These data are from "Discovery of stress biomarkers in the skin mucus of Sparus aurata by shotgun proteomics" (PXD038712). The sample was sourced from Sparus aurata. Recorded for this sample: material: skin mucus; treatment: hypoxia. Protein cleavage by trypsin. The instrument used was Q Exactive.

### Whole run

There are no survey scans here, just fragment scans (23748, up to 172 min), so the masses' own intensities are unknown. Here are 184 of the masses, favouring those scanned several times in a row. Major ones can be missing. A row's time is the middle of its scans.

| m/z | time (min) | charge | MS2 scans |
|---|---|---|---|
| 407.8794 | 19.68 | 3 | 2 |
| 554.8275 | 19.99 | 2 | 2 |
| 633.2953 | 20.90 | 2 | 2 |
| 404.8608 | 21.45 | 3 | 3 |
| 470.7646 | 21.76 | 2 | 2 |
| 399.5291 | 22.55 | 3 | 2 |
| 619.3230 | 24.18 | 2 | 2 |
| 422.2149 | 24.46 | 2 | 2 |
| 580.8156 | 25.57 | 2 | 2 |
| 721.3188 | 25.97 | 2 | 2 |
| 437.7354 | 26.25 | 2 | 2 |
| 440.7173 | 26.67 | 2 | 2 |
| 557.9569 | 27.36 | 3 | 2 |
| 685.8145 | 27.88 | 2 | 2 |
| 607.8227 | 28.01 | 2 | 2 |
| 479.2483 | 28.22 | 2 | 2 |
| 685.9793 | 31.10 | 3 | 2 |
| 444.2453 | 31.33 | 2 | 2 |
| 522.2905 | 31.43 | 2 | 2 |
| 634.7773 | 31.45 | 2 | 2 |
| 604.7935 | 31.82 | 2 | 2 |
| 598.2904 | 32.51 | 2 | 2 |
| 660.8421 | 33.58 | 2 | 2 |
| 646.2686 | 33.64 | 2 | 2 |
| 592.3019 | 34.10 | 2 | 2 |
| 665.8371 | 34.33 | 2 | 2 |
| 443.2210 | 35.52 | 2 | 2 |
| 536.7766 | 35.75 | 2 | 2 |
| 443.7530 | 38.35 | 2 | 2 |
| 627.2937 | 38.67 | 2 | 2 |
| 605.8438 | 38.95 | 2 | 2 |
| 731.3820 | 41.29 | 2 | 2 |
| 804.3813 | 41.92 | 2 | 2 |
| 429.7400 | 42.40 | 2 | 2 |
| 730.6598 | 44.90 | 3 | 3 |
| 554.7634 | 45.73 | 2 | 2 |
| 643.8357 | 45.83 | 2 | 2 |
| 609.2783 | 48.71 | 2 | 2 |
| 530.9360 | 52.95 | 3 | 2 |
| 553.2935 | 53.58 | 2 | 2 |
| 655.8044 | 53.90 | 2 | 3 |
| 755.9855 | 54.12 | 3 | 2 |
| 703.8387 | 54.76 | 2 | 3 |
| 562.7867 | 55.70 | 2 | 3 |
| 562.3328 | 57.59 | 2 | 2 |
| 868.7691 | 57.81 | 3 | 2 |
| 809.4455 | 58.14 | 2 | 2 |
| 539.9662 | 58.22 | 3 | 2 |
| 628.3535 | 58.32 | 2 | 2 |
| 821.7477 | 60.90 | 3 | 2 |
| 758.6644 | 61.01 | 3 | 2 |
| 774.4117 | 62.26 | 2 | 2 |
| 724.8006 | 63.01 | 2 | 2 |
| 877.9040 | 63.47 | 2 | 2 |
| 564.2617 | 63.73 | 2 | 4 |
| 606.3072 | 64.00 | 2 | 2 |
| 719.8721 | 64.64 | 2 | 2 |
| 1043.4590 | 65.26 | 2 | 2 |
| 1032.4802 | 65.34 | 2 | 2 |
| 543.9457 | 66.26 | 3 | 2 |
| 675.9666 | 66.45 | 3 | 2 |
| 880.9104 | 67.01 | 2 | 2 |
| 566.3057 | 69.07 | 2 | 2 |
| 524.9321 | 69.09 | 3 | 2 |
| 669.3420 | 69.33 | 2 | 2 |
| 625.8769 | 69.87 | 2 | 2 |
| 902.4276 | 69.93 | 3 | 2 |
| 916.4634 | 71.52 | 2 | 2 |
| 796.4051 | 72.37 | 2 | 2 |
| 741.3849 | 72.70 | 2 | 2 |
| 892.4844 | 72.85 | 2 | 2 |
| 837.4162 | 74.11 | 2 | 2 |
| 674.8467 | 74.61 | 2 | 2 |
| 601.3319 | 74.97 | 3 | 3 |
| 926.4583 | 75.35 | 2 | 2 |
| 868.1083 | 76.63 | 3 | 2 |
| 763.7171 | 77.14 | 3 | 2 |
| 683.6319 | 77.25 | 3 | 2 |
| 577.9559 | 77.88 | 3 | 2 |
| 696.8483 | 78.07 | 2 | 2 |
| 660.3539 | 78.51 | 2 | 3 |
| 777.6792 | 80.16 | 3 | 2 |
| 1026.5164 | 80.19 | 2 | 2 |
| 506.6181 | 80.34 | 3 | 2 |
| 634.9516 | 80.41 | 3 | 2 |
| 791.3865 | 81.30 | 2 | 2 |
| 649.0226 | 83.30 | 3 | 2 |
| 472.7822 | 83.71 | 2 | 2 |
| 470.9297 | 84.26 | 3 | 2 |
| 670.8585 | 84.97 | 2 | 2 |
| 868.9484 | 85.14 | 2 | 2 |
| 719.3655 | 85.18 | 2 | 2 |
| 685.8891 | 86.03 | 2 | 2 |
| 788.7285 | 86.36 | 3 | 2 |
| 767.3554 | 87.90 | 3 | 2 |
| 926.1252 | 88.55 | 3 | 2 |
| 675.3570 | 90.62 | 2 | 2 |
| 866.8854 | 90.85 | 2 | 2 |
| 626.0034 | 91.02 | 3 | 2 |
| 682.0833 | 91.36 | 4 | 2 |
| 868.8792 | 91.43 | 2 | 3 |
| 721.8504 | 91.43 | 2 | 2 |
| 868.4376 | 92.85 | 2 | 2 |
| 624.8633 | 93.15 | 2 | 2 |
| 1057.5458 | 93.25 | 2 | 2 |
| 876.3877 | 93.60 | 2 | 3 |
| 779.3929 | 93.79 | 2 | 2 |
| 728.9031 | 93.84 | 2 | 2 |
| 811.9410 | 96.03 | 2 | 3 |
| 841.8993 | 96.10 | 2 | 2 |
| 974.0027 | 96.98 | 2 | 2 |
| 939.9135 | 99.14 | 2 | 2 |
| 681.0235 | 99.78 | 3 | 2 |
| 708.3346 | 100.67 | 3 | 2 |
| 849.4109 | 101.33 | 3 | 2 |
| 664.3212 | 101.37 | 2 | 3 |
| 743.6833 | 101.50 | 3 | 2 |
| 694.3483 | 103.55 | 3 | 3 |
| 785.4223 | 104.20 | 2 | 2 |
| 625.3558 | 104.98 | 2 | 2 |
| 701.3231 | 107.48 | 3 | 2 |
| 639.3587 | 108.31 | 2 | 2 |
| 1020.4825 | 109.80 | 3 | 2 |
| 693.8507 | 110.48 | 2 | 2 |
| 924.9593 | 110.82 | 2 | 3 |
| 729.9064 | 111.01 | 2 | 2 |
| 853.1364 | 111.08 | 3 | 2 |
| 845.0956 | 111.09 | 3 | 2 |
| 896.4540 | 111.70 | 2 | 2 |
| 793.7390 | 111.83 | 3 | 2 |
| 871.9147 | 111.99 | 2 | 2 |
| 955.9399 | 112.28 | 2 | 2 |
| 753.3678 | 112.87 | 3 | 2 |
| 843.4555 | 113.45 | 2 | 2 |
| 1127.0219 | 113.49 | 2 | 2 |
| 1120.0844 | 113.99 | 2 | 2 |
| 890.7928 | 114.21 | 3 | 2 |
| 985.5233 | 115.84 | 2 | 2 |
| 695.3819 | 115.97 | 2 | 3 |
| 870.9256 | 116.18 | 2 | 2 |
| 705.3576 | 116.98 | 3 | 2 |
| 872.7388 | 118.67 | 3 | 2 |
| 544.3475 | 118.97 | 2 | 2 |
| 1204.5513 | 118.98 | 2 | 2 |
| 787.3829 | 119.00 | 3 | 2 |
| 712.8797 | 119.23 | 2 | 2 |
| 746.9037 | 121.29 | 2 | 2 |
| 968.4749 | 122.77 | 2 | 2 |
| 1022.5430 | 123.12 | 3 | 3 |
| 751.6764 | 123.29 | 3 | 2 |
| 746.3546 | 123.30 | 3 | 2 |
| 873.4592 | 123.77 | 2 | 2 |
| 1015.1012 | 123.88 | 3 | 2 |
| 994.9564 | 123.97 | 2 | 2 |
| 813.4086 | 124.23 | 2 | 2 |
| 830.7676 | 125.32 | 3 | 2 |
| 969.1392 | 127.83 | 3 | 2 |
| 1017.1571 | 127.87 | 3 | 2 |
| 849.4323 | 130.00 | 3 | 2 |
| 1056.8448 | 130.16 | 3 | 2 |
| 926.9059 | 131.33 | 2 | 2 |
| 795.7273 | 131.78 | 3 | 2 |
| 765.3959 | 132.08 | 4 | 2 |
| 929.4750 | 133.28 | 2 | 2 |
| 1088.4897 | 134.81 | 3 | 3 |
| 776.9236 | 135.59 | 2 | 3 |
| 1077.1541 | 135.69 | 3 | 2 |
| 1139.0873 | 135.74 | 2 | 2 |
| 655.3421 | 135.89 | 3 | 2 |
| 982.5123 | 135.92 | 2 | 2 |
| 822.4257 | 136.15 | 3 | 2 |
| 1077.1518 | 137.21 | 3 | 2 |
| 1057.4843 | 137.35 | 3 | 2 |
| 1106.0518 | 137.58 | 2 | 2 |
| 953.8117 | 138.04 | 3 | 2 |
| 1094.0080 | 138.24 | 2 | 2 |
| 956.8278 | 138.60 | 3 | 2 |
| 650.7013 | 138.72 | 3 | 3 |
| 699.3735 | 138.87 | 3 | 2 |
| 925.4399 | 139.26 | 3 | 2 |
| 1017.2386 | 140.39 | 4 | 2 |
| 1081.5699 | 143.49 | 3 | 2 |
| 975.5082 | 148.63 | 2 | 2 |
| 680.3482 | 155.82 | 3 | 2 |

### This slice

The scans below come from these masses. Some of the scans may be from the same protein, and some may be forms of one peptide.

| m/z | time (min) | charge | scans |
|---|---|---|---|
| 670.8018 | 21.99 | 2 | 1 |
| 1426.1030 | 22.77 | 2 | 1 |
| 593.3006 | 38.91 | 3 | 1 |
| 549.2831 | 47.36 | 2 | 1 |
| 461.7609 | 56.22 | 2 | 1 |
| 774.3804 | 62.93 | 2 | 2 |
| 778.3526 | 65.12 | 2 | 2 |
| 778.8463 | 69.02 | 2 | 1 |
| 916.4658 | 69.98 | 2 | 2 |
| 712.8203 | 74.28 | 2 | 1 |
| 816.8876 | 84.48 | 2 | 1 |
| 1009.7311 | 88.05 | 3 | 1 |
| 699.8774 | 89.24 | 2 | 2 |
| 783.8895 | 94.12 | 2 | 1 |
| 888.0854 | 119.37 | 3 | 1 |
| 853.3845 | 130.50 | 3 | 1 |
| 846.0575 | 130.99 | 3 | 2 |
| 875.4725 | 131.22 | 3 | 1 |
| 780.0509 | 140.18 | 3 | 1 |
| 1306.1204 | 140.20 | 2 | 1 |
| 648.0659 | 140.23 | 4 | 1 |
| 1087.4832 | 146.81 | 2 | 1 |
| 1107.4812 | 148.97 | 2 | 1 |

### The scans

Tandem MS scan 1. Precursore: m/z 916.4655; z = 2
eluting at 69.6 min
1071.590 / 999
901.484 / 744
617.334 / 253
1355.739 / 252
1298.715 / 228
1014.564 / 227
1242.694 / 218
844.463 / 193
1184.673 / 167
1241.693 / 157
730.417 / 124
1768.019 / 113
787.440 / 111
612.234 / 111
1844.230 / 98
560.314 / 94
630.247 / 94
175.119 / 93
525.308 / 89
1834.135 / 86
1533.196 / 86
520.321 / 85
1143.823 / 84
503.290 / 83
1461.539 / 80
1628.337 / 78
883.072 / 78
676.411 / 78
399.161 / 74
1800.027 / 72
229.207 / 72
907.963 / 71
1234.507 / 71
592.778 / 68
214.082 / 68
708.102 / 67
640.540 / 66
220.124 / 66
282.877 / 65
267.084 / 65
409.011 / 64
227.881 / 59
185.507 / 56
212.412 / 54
Fragment annotation:
y1 +R 175.119
y5 503.290
y6 +G 560.314
y7 +G 617.334
y8 +L 730.417
y9 +G 787.440
y10 +G 844.463
y11 +G 901.484
y12 +L 1014.564
y13 +G 1071.590
y14 +I 1184.673
y15 +G 1241.693
y16 +G 1298.715
y17 +G 1355.739
b9-H2O 630.247
y15+i 1242.694
Sequence: SSSGGTGGGIGLGGGLGGAGTVR 99%
Protein: Keratin 15 (krt94, A0A671TYG0) (or a close relative)

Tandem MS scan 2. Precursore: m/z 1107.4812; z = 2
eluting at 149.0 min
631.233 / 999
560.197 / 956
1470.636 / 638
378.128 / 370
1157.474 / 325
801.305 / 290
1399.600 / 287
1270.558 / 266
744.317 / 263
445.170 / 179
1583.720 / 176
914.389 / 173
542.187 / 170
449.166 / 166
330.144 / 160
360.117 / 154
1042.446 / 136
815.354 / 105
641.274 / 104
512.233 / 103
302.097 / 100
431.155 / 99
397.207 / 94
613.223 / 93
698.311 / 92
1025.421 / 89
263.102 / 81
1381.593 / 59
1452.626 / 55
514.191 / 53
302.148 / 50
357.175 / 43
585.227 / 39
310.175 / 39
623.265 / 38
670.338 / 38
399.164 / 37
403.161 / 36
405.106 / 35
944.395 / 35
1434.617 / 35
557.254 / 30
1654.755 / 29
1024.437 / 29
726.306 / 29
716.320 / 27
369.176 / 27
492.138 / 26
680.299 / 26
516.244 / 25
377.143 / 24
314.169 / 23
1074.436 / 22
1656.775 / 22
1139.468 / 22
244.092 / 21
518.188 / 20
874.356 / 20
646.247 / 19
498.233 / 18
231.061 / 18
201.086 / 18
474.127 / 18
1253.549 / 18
Fragment annotation:
y2 +YK 310.175
y3 +S 397.207
y4 +D 512.233
y5 +E 641.274
y6 +C[Carbamidomethyl] 801.305
y7 +L 914.389
y8 +Q 1042.446
y9 +D 1157.474
y10 +L 1270.558
y11 +E 1399.600
y12 +A 1470.636
y13 +I 1583.720
y14 +A 1654.755
b3 +[Gln->pyro-Glu]-QAF 330.144
b4 +D 445.170
b5 +D 560.197
b6 +A 631.233
b7 +I 744.317
b8 +A 815.354
b9 +E 944.395
y5-H2O 623.265
y8-H2O 1024.437
y8-NH3 1025.421
y9-H2O 1139.468
y11-H2O 1381.593
y12-H2O 1452.626
b5-H2O 542.187
b6-H2O 613.223
b7-H2O 726.306
a3 302.148
a7 716.320
internal AE 201.086
internal DD 231.061
internal DQ 244.092
internal FD 263.102
internal DDA 302.097
internal IAE 314.169
internal LDQ 357.175
internal FDD 378.128
internal LC[Carbamidomethyl]E 403.161
internal C[Carbamidomethyl]ED 405.106
internal AFDD 449.166
internal C[Carbamidomethyl]EDS 492.138
internal LC[Carbamidomethyl]ED 518.188
Sequence: [Gln->pyro-Glu]-QAFDDAIAELDQLC[Carbamidomethyl]EDSYK 99%
Protein: 14-3-3 domain-containing protein (ywhaq, A0A671YNB7)

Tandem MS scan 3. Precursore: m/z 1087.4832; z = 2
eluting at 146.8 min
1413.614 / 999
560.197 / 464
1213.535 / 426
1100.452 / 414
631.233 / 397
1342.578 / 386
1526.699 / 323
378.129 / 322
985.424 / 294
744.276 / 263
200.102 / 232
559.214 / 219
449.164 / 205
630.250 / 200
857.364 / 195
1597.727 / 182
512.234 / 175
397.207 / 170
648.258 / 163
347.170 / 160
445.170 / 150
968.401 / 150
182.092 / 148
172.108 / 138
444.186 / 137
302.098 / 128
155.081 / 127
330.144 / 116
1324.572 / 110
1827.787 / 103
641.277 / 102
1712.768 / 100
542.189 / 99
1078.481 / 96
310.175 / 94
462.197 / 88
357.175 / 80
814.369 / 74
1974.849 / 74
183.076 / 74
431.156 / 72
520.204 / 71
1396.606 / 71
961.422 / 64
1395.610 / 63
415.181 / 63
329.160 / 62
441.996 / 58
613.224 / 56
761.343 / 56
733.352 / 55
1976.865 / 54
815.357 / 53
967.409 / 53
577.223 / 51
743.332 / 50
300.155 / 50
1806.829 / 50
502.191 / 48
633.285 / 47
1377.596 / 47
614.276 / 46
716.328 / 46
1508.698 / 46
Relative to scan 2, the neutral mass is about 40.00 Da lighter. The peaks in common include scan 2's y2, y3, y4 and y5.
Fragment annotation:
y2 +YK 310.175
y3 +S 397.207
y4 +D 512.234
y5 +E 641.277
y6 +C 744.276
y7 +L 857.364
y8 +Q 985.424
y9 +D 1100.452
y10 +L 1213.535
y11 +E 1342.578
y12 +A 1413.614
y13 +I 1526.699
y14 +A 1597.727
y15 +D 1712.768
y16 +D 1827.787
y17 +F 1974.849
b2 +QA 200.102
b3 +F 347.170
b4 +D 462.197
b5 +D 577.223
b6 +A 648.258
b7 +I 761.343
b9 +AE 961.422
y8-H2O 967.409
y8-NH3 968.401
y11-H2O 1324.572
y12-H2O 1395.610
y13-H2O 1508.698
b2-H2O 182.092
b2-NH3 183.076
b3-H2O 329.160
b3-NH3 330.144
b4-H2O 444.186
b4-NH3 445.170
b5-H2O 559.214
b5-NH3 560.197
b6-H2O 630.250
b6-NH3 631.233
b7-H2O 743.332
b8-H2O 814.369
b8-NH3 815.357
a2 172.108
a7 733.352
prec-H2O(2+) 1078.481
internal DAI 300.155
internal DDA 302.098
internal LDQ 357.175
internal FDD 378.129
internal DDAI 415.181
internal AFDD 449.164
y12-H2O+i 1396.606
Sequence: QAFDDAIAELDQLCEDSYK 99%
Protein: 14-3-3 domain-containing protein (ywhaq, A0A671YNB7)

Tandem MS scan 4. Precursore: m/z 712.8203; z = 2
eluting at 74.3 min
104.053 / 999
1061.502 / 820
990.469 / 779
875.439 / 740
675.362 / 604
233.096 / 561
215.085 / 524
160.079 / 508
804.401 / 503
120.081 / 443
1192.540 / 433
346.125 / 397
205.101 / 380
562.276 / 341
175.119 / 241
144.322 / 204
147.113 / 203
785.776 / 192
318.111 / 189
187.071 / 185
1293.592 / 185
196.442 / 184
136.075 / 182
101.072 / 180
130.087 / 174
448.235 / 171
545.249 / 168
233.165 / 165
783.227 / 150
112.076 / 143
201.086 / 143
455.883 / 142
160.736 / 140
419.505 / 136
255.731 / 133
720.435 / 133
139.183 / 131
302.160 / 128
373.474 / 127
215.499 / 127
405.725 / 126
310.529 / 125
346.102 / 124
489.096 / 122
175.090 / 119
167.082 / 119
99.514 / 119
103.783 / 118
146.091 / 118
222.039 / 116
Fragment annotation:
y1 +R 175.119
y3 +C[Carbamidomethyl]I 448.235
y4 +N 562.276
y5 +L 675.362
y6 +E 804.401
y7 +A 875.439
y8 +D 990.469
y9 +A 1061.502
y10 +M 1192.540
y11 +T 1293.592
b2 +MT 233.096
y4-NH3 545.249
b2-H2O 215.085
b3-H2O 346.125
a2 205.101
internal AD 187.071
internal AE 201.086
internal MAD 318.111
imm(M) 104.053
Sequence: MTMADAELNC[Carbamidomethyl]IR 99%
Protein: Galactose-specific lectin nattectin-like (LOC115584950, A0A671U3V0)

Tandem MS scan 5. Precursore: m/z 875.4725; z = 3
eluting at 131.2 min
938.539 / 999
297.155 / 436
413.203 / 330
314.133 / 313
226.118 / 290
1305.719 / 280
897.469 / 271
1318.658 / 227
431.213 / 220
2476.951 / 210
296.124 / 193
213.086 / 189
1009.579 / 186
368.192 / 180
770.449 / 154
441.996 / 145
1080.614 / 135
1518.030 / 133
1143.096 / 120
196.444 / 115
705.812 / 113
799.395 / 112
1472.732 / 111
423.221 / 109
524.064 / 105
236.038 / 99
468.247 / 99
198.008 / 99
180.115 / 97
Fragment annotation:
y8 770.449
y10 +PA 938.539
y11 +A 1009.579
y12 +A 1080.614
y14 +PQ 1305.719
b8 897.469
internal PQA 297.155
internal PQAA 368.192
internal PIPD 423.221
Sequence: VPFVDEPIPDPIPQAAPAPVSAAVAR 60%
Protein: Family with sequence similarity 83 member G (FAM83G, A0A671V3V3), if the peptide is right

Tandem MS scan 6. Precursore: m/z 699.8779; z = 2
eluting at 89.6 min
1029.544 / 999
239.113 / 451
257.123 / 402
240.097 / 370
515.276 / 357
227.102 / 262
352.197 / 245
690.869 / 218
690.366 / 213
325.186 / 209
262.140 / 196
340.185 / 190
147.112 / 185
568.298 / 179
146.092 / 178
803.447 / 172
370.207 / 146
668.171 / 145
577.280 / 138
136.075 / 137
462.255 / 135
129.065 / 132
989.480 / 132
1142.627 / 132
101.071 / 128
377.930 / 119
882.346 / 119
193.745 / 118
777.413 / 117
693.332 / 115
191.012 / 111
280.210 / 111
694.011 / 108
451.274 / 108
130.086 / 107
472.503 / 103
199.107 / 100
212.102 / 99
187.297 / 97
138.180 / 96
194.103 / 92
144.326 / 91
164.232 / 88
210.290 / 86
Fragment annotation:
y1 +K 147.112
y2 +D 262.140
y4 +TV 462.255
y5 +D 577.280
y6 +L 690.366
y7 +L 803.447
y9 +PE 1029.544
y9(2+) 515.276
y10 +I 1142.627
b2 +QQ 257.123
b3 +I 370.207
y1-NH3 130.086
b2-H2O 239.113
b2-NH3 240.097
b3-H2O 352.197
a1 101.071
prec-H2O(2+) 690.869
internal PE-CO 199.107
internal PE 227.102
internal IPE 340.185
internal PELLD 568.298
Sequence: QQIPELLDTVDK 98%
Protein: AIG1-type G domain-containing protein (LOC115581333, A0A671UDH9)

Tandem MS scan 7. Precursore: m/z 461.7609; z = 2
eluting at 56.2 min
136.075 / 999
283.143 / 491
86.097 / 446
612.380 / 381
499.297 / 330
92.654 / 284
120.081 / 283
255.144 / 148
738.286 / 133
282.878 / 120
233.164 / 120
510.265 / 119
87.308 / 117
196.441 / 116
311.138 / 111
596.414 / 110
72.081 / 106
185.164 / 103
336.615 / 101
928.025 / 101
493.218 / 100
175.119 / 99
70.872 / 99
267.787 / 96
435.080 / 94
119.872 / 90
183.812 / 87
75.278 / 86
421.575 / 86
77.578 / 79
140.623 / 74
Fragment annotation:
y1 +R 175.119
y4 +LPN 499.297
y5 +I 612.380
b2 +FY 311.138
a2 283.143
imm(L/I) 86.097
imm(F) 120.081
imm(Y) 136.075
Sequence: FYILPNR 45%; or YFLVQPR 5%; or YFIVQPR 5%

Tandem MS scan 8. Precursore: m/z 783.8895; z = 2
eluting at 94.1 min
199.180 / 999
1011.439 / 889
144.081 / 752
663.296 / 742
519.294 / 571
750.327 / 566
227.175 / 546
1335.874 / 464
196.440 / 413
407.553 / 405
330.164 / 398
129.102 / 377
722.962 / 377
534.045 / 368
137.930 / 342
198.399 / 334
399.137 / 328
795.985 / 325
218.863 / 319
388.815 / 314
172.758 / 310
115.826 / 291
Fragment annotation:
y5 663.296
y6 +S 750.327
y8 +NF 1011.439
b2 +LI 227.175
y1-H2O 129.102
a2 199.180
internal ISE 330.164
Sequence: LISELNFSPC[Carbamidomethyl]QMK 90%
Protein: Presequence protease, mitochondrial (PITRM1, A0A671YWV9)

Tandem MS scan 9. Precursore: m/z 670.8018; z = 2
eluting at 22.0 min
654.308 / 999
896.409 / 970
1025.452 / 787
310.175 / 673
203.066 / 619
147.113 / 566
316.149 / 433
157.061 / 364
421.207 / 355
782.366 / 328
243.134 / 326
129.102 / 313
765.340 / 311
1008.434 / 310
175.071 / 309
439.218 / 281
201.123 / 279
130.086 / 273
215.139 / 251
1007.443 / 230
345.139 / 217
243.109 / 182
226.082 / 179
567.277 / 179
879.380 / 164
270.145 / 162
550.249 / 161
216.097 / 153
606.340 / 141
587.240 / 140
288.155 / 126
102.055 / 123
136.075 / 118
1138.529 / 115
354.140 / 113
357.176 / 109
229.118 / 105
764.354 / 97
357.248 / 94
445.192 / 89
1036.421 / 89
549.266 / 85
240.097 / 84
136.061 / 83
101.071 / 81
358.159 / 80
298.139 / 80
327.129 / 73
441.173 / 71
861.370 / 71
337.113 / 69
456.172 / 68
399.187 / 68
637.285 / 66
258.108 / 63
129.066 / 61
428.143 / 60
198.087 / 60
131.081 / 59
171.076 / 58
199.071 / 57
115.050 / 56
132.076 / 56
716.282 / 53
Fragment annotation:
y1 +K 147.113
y2 +Y 310.175
y3 +E 439.218
y4 +Q 567.277
y5 +S 654.308
y6 +Q 782.366
y7 +N 896.409
y8 +E 1025.452
y9 +I 1138.529
b2 +SD 203.066
b3 +I 316.149
b4 +E 445.192
y1-H2O 129.102
y1-NH3 130.086
y3-H2O 421.207
y4-H2O 549.266
y4-NH3 550.249
y5-NH3 637.285
y6-H2O 764.354
y6-NH3 765.340
y7-NH3 879.380
y8-H2O 1007.443
y8-NH3 1008.434
b3-H2O 298.139
a2 175.071
a3 288.155
internal QS-H2O 198.087
internal DI-CO 201.123
internal IE-CO 215.139
internal QS 216.097
internal DI 229.118
internal QE-H2O 240.097
internal NQ 243.109
internal IE 243.134
internal QE 258.108
internal SQE-H2O 327.129
internal SQE 345.139
internal IEN 357.176
internal DIE 358.159
imm(Q) 101.071
imm(E) 102.055
imm(Y) 136.075
Sequence: SDIENQSQEYK 99%
Protein: Keratin 15 (krt94, A0A671TYG0) (or a close relative)

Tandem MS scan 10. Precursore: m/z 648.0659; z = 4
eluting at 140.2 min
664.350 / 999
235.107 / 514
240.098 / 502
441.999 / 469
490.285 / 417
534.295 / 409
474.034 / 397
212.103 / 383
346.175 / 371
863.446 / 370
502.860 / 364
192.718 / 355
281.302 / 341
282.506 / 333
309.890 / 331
Fragment annotation:
y4 490.285
y6 +SS 664.350
y8 +AQ 863.446
b5 534.295
b3-H2O 346.175
Sequence: LSYVALDFEQEMQTAAQSSTLEK 60%
Protein: Actin, non-muscle 6.2 (LOC115581364, A0A671UDE5), if the peptide is right

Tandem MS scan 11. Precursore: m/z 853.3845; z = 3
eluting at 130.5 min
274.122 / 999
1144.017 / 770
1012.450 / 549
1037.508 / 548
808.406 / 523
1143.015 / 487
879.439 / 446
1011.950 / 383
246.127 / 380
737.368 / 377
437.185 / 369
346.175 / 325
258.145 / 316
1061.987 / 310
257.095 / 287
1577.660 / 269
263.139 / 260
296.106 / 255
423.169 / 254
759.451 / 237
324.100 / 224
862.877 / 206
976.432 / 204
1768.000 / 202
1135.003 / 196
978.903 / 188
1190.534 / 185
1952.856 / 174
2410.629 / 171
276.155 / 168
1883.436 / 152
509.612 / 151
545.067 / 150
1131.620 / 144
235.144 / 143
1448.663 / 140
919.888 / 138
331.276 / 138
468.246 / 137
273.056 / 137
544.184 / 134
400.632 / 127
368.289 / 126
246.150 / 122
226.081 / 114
Fragment annotation:
y2 +EK 276.155
y7 737.368
y8 +A 808.406
y9 +A 879.439
y11 +GT 1037.508
y17(2+) 919.888
y18(2+) +L 976.432
y19(2+) +A 1011.950
y21(2+) +YV 1143.015
b2 +LC[Carbamidomethyl] 274.122
b3 +Y 437.185
y2-H2O 258.145
a2 246.127
internal YV-CO 235.144
internal YV 263.139
internal C[Carbamidomethyl]Y-CO 296.106
internal C[Carbamidomethyl]Y 324.100
internal C[Carbamidomethyl]YV 423.169
y19(2+)+i 1012.450
Sequence: LC[Carbamidomethyl]YVALDFEQEMGTAASSSSLEK plus a sodium ion in place of a proton (+21.982 Da), site not determined 40%
Protein: a variant or close relative of Actin, non-muscle 6.2 (LOC115581364, A0A671UDE5), if the peptide is right

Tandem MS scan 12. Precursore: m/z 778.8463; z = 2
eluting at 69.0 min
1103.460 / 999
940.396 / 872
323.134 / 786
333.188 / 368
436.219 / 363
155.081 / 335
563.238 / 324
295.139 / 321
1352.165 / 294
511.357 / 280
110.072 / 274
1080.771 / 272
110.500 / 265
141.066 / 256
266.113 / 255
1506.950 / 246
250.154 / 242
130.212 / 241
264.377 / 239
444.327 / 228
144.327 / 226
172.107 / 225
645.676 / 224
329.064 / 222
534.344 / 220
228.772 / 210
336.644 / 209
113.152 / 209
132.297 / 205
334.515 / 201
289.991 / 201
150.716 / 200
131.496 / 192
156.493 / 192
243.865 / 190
Fragment annotation:
y3 +GTR 333.188
y5 +DN[Deamidated] 563.238
y8 +YVD 940.396
y9 +Y 1103.460
b3-H2O 266.113
b4-H2O 323.134
b5-H2O 436.219
Sequence: EGPGLYYVDDN[Deamidated]GTR 90%
Protein: Proteasome subunit beta (PSMB8, A0A671XE65)

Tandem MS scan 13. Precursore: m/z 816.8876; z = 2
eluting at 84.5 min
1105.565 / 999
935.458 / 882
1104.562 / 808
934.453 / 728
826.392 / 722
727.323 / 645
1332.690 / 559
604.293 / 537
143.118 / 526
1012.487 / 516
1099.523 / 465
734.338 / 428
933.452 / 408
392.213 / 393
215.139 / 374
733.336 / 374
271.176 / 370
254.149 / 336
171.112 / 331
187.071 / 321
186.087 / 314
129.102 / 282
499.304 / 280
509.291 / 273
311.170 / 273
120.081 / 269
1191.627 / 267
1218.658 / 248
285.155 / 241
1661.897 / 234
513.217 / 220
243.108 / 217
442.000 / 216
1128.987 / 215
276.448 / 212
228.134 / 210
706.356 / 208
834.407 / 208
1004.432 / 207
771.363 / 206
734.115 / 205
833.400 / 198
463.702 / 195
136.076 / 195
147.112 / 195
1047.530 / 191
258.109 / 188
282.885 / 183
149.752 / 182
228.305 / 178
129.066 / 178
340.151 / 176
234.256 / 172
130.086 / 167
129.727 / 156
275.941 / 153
Fragment annotation:
y1 +K 147.112
y4 +GST 392.213
y7 +GYD 727.323
y8 +V 826.392
y10 +SV 1012.487
y11 +S 1099.523
b2 +IG 171.112
y1-H2O 129.102
y1-NH3 130.086
b3-H2O 254.149
a2 143.118
imm(F) 120.081
imm(Y) 136.076
Sequence: IGTDFSSVVGYDGSTK 90%
Protein: Presequence protease, mitochondrial (PITRM1, A0A671YWV9)

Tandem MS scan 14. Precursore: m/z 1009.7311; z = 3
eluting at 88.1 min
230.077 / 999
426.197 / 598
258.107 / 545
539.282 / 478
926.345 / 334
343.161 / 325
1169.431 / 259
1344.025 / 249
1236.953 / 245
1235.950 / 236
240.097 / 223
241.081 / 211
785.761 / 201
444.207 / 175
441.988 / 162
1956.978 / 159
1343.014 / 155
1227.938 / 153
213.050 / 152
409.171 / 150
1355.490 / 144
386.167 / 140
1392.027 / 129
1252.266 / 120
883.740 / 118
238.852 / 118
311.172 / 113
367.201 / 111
Fragment annotation:
y8 926.345
y11 +GGE 1169.431
y13 +GE 1355.490
y22(2+) 1235.950
y24(2+) +TL 1343.014
b2 +DN 230.077
b3 +L 343.161
b4 +T 444.207
y2-H2O 258.107
y3-H2O 386.167
b2-NH3 213.050
b4-H2O 426.197
b5-H2O 539.282
Sequence: DNLTLWTSDHAC[Carbamidomethyl]EEGEGGEGGEEQQEQ plus a sodium ion in place of a proton (+21.982 Da), site not determined 40%
Protein: 14-3-3 domain-containing protein (ywhaq, A0A671YNB7), if the peptide is right

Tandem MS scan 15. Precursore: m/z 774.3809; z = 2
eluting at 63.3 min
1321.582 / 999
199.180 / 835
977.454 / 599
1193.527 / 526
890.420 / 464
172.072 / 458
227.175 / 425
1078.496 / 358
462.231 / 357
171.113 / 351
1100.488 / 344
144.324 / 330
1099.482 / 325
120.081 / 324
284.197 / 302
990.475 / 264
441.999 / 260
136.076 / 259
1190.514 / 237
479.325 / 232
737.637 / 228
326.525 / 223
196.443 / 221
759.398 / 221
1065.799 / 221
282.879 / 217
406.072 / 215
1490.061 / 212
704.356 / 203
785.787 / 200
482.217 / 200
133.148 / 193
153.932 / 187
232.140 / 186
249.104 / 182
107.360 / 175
Fragment annotation:
y2 +GR 232.140
y4 +ET 462.231
y6 +LE 704.356
y8 +AD 890.420
y9 +S 977.454
y10 +T 1078.496
y11 +D 1193.527
y13 +GA 1321.582
b2 +IL 227.175
b3 +G 284.197
a2 199.180
internal LG 171.113
Sequence: ILGADTSADLEETGR 99%
Protein: ATP synthase subunit alpha (ATP5F1A, A0A671TQ15)

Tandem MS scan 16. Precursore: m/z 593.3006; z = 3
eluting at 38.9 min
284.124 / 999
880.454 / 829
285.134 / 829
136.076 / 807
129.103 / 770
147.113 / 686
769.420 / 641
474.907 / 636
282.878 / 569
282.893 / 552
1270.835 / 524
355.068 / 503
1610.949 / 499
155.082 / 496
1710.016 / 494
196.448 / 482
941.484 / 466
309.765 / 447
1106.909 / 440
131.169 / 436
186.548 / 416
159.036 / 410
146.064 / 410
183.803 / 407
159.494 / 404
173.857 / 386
Fragment annotation: none
Sequence: not identified

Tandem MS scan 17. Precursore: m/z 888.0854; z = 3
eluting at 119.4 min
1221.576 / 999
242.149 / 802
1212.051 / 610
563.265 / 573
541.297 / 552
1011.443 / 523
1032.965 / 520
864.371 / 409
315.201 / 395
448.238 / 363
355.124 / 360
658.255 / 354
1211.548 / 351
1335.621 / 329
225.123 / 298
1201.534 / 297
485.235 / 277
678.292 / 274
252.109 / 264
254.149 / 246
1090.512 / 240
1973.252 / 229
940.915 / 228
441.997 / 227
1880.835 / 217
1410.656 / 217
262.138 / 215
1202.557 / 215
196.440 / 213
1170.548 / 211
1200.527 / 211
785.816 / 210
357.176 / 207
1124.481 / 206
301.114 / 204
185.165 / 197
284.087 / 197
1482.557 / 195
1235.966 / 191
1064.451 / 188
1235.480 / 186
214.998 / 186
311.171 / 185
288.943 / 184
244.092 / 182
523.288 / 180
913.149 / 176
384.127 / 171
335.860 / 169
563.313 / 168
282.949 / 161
Fragment annotation:
y2 +DK 262.138
y4 +VS 448.238
y5 +D 563.265
y6 +D 678.292
y7 +W 864.371
y8 +F 1011.443
y10 +PI 1221.576
y11 +N 1335.621
y18(2+) 1032.965
b2 +LQ 242.149
b5 +GDA 485.235
b2-NH3 225.123
internal GDA 244.092
internal QGD 301.114
internal GDAL 357.176
Sequence: LQGDALSVGGYEHNPIFWDDVSDK 90%
Protein: Sarcosine dehydrogenase, mitochondrial (SARDH, A0A671X3W7)

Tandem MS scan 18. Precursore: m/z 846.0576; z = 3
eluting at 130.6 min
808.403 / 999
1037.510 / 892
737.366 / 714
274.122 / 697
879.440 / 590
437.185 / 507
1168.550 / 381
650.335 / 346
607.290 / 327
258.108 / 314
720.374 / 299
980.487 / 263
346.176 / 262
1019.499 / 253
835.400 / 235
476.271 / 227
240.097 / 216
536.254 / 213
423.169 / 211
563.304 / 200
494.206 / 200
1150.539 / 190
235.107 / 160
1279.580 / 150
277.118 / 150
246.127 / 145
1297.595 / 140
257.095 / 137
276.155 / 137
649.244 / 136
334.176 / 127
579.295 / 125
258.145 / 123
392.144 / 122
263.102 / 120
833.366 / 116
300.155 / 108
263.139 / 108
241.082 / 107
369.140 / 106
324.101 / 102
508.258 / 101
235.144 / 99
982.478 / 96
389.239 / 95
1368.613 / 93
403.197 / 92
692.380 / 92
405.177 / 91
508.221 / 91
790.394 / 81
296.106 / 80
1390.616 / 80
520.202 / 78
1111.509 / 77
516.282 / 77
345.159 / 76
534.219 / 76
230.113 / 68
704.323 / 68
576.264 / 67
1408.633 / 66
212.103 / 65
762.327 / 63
Fragment annotation:
y2 +EK 276.155
y3 +L 389.239
y4 +S 476.271
y5 +S 563.304
y6 +S 650.335
y7 +S 737.366
y8 +A 808.403
y9 +A 879.440
y10 +T 980.487
y11 +G 1037.510
y12 +M 1168.550
y13 +E 1297.595
b2 +LC[Carbamidomethyl] 274.122
b3 +Y 437.185
b4 +V 536.254
b5 +A 607.290
b6 +L 720.374
b7 +D 835.400
b9 +FE 1111.509
b11 +QE 1368.613
y2-H2O 258.145
y8-H2O 790.394
y11-H2O 1019.499
y12-H2O 1150.539
y12-NH3(2+) 576.264
y13-H2O 1279.580
y14-NH3 1408.633
y14-H2O(2+) 704.323
a2 246.127
a4 508.258
a5 579.295
a6 692.380
internal GTA-H2O 212.103
internal GTA 230.113
internal DF-CO 235.107
internal YV-CO 235.144
internal EQ-H2O 240.097
internal EQ 258.108
internal DF 263.102
internal YV 263.139
internal FE 277.118
internal C[Carbamidomethyl]Y-CO 296.106
internal ALD 300.155
internal C[Carbamidomethyl]Y 324.101
internal YVA 334.176
internal DFE 392.144
internal FEQ 405.177
internal C[Carbamidomethyl]YV 423.169
internal C[Carbamidomethyl]YVA 494.206
internal DFEQ 520.202
internal FEQE 534.219
Sequence: LC[Carbamidomethyl]YVALDFEQEMGTAASSSSLEK 99%
Protein: a variant or close relative of Actin, non-muscle 6.2 (LOC115581364, A0A671UDE5)

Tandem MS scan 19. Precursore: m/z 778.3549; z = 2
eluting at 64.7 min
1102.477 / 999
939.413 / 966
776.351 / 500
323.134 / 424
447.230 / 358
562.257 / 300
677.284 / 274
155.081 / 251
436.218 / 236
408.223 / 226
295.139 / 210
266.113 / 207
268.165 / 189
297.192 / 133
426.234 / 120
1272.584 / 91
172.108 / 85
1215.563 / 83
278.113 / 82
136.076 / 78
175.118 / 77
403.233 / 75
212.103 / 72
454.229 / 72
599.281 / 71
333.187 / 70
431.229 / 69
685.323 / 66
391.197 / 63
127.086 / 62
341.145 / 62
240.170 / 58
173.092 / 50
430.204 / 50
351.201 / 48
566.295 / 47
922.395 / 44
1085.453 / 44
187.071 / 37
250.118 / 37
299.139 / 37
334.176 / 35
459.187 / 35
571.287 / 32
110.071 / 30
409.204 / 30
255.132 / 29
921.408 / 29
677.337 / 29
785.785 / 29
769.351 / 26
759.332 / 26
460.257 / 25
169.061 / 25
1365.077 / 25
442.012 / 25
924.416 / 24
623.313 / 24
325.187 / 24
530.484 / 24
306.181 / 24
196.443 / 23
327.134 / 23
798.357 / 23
Against scan 12, this peptide measures about 0.98 Da lighter. Shared peaks include scan 12's y3. Shifted by that mass: scan 12's y5 to 562.257, y8 to 939.413, y9 to 1102.477.
Fragment annotation:
y1 +R 175.118
y3 +GT 333.187
y4 +N 447.230
y5 +D 562.257
y6 +D 677.284
y7 +V 776.351
y8 +Y 939.413
y9 +Y 1102.477
y10 +L 1215.563
y11 +G 1272.584
y12(2+) +P 685.323
b2 +EG 187.071
b4 +PG 341.145
b5 +L 454.229
y4-NH3 430.204
y7-NH3 759.332
y8-H2O 921.408
y8-NH3 922.395
y9-NH3 1085.453
b2-H2O 169.061
b3-H2O 266.113
b4-H2O 323.134
b5-H2O 436.218
b6-H2O 599.281
a5 426.234
prec-H2O(2+) 769.351
internal GP-CO 127.086
internal GP 155.081
internal GPG 212.103
internal PGL 268.165
internal YY-CO 299.139
internal GPGL 325.187
internal YY 327.134
internal GLY 334.176
internal PGLY 431.229
imm(Y) 136.076
Sequence: EGPGLYYVDDNGTR 99%
Protein: Proteasome subunit beta (PSMB8, A0A671XE65)

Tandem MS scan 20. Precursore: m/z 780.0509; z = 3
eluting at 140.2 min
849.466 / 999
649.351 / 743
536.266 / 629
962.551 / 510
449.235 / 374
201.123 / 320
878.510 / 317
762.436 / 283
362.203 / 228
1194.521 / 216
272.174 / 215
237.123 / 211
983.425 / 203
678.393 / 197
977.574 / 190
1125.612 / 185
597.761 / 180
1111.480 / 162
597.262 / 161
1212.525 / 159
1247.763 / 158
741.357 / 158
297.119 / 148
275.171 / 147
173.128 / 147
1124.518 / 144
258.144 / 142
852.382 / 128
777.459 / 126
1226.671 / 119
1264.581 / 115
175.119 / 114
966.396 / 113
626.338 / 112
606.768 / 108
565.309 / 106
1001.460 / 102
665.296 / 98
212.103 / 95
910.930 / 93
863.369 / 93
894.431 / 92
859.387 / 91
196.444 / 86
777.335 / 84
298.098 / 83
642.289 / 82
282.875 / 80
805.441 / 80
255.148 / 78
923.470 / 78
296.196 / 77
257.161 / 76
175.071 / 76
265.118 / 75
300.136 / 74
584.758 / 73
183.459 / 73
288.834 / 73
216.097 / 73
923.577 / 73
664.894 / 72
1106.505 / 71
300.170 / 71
Fragment annotation:
y1 +R 175.119
y5 565.309
y6 +I 678.393
y7 +V 777.459
y8 +T 878.510
y9 +V 977.574
b3 +[Gln->pyro-Glu]-QGQ 297.119
y2-NH3 257.161
Sequence: [Gln->pyro-Glu]-QGQYSPM[Oxidation]AIEEQVTVIYAGVR 90%
Protein: ATP synthase subunit alpha (ATP5F1A, A0A671TQ15)
Probable co-eluting peptide: WLC[Carbamidomethyl]HPSAMQTYLSLLSSSQK (3+, m/z 779.72): y2 275.171, b2 300.170, y3 362.203, y4 449.235, y5 536.266, b4 597.262, y6 649.351, y7 762.436, y8 849.466, b7 852.382, y9 962.551, b8 983.425, b9 1111.480, y10 1125.612, b10 1212.525

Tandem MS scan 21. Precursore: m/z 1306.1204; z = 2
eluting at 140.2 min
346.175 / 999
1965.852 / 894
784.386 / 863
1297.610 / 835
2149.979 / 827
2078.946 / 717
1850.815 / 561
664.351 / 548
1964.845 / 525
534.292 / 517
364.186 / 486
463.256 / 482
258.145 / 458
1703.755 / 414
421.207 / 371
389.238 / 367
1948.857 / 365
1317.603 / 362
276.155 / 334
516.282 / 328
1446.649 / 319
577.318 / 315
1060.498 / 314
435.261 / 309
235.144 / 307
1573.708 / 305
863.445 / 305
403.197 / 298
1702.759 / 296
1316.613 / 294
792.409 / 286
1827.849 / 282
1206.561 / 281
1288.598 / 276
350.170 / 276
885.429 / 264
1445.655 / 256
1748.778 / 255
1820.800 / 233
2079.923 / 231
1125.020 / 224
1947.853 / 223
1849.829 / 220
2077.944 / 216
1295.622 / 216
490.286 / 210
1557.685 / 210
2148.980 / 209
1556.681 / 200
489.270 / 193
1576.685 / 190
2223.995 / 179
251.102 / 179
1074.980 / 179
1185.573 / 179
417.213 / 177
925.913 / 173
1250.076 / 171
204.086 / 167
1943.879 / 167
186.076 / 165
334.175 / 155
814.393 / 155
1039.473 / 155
Fragment annotation: none
Sequence: not identified

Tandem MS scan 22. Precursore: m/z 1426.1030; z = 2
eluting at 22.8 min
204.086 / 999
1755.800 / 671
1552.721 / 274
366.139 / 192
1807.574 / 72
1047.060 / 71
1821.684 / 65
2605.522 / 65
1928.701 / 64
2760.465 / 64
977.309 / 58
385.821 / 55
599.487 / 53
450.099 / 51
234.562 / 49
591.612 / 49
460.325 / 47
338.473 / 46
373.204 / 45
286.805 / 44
Fragment annotation: none
Sequence: unknown

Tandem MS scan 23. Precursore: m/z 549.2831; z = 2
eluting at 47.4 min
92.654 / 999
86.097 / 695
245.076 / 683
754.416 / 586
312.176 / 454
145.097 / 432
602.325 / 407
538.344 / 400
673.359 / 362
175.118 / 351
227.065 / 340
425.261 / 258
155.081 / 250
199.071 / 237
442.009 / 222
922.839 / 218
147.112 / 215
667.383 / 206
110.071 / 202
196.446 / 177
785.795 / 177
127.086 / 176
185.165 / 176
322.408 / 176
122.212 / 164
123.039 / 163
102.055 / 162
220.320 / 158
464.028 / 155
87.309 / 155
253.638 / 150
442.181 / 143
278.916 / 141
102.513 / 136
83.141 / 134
Fragment annotation:
y1 +R 175.118
y2 +H 312.176
y3 +I 425.261
y4 +L 538.344
y5 +E 667.383
y6 +S 754.416
b2 +ED 245.076
b2-H2O 227.065
a1 102.055
imm(L/I) 86.097
imm(H) 110.071
Sequence: EDVSELIHR 99%
Protein: Proteasome subunit beta (PSMB8, A0A671XE65)

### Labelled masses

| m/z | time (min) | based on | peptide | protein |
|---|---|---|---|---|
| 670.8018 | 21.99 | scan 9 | SDIENQSQEYK | krt94 (or a close relative) |
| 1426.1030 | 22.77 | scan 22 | unknown | - |
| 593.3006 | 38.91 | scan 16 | unknown | - |
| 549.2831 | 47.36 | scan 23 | EDVSELIHR | PSMB8 |
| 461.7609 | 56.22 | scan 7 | FYILPNR (only a guess) | - |
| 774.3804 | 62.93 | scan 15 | ILGADTSADLEETGR | ATP5F1A |
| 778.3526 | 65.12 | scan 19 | EGPGLYYVDDNGTR | PSMB8 |
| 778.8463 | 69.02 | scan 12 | EGPGLYYVDDN[Deamidated]GTR | PSMB8 |
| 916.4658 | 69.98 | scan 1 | SSSGGTGGGIGLGGGLGGAGTVR | krt94 (or a close relative) |
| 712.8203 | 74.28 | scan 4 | MTMADAELNC[Carbamidomethyl]IR | Galactose-specific lectin nattectin-like (A0A671U3V0) |
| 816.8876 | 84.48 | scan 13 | IGTDFSSVVGYDGSTK | PITRM1 |
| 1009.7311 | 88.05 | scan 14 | DNLTLWTSDHAC[Carbamidomethyl]EEGEGGEGGEEQQEQ and a sodium ion in place of a proton (+21.982 Da), position not fixed by the fragments (only a guess) | ywhaq, if the peptide is right |
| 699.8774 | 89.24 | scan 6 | QQIPELLDTVDK | AIG1-type G domain-containing protein (A0A671UDH9) |
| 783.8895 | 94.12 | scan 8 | LISELNFSPC[Carbamidomethyl]QMK | PITRM1 |
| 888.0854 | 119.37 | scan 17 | LQGDALSVGGYEHNPIFWDDVSDK | SARDH |
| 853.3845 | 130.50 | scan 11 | LC[Carbamidomethyl]YVALDFEQEMGTAASSSSLEK + a sodium ion in place of a proton (+21.982 Da) (site open) (only a guess) | a variant or close relative of Actin, non-muscle 6.2 (A0A671UDE5), if the peptide is right |
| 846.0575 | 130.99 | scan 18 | LC[Carbamidomethyl]YVALDFEQEMGTAASSSSLEK | a variant or close relative of Actin, non-muscle 6.2 (A0A671UDE5) |
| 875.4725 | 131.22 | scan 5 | VPFVDEPIPDPIPQAAPAPVSAAVAR (uncertain) | FAM83G, if the peptide is right |
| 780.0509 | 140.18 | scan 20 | [Gln->pyro-Glu]-QGQYSPM[Oxidation]AIEEQVTVIYAGVR | ATP5F1A |
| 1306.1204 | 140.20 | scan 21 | unknown | - |
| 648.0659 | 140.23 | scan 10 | LSYVALDFEQEMQTAAQSSTLEK (uncertain) | Actin, non-muscle 6.2 (A0A671UDE5), if the peptide is right |
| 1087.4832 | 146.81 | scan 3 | QAFDDAIAELDQLCEDSYK | ywhaq |
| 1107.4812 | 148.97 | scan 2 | [Gln->pyro-Glu]-QAFDDAIAELDQLC[Carbamidomethyl]EDSYK | ywhaq |

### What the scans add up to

- Scans 1 and 9: 2 peptides of Keratin 15 (krt94, A0A671TYG0). These scans cover residues 13-35 and 388-398 of its 457 residues.
- Scans 8 and 13: 2 peptides of Presequence protease, mitochondrial (PITRM1, A0A671YWV9). These scans cover residues 368-383 and 831-843 of its 1025 residues.
- Scans 12, 19 and 23: 2 peptides of Proteasome subunit beta (PSMB8, A0A671XE65). These scans cover residues 178-191 and 261-269 of its 275 residues.
- Scans 15 and 20: 2 peptides of ATP synthase subunit alpha (ATP5F1A, A0A671TQ15). These scans cover residues 68-82 and 482-502 of its 561 residues.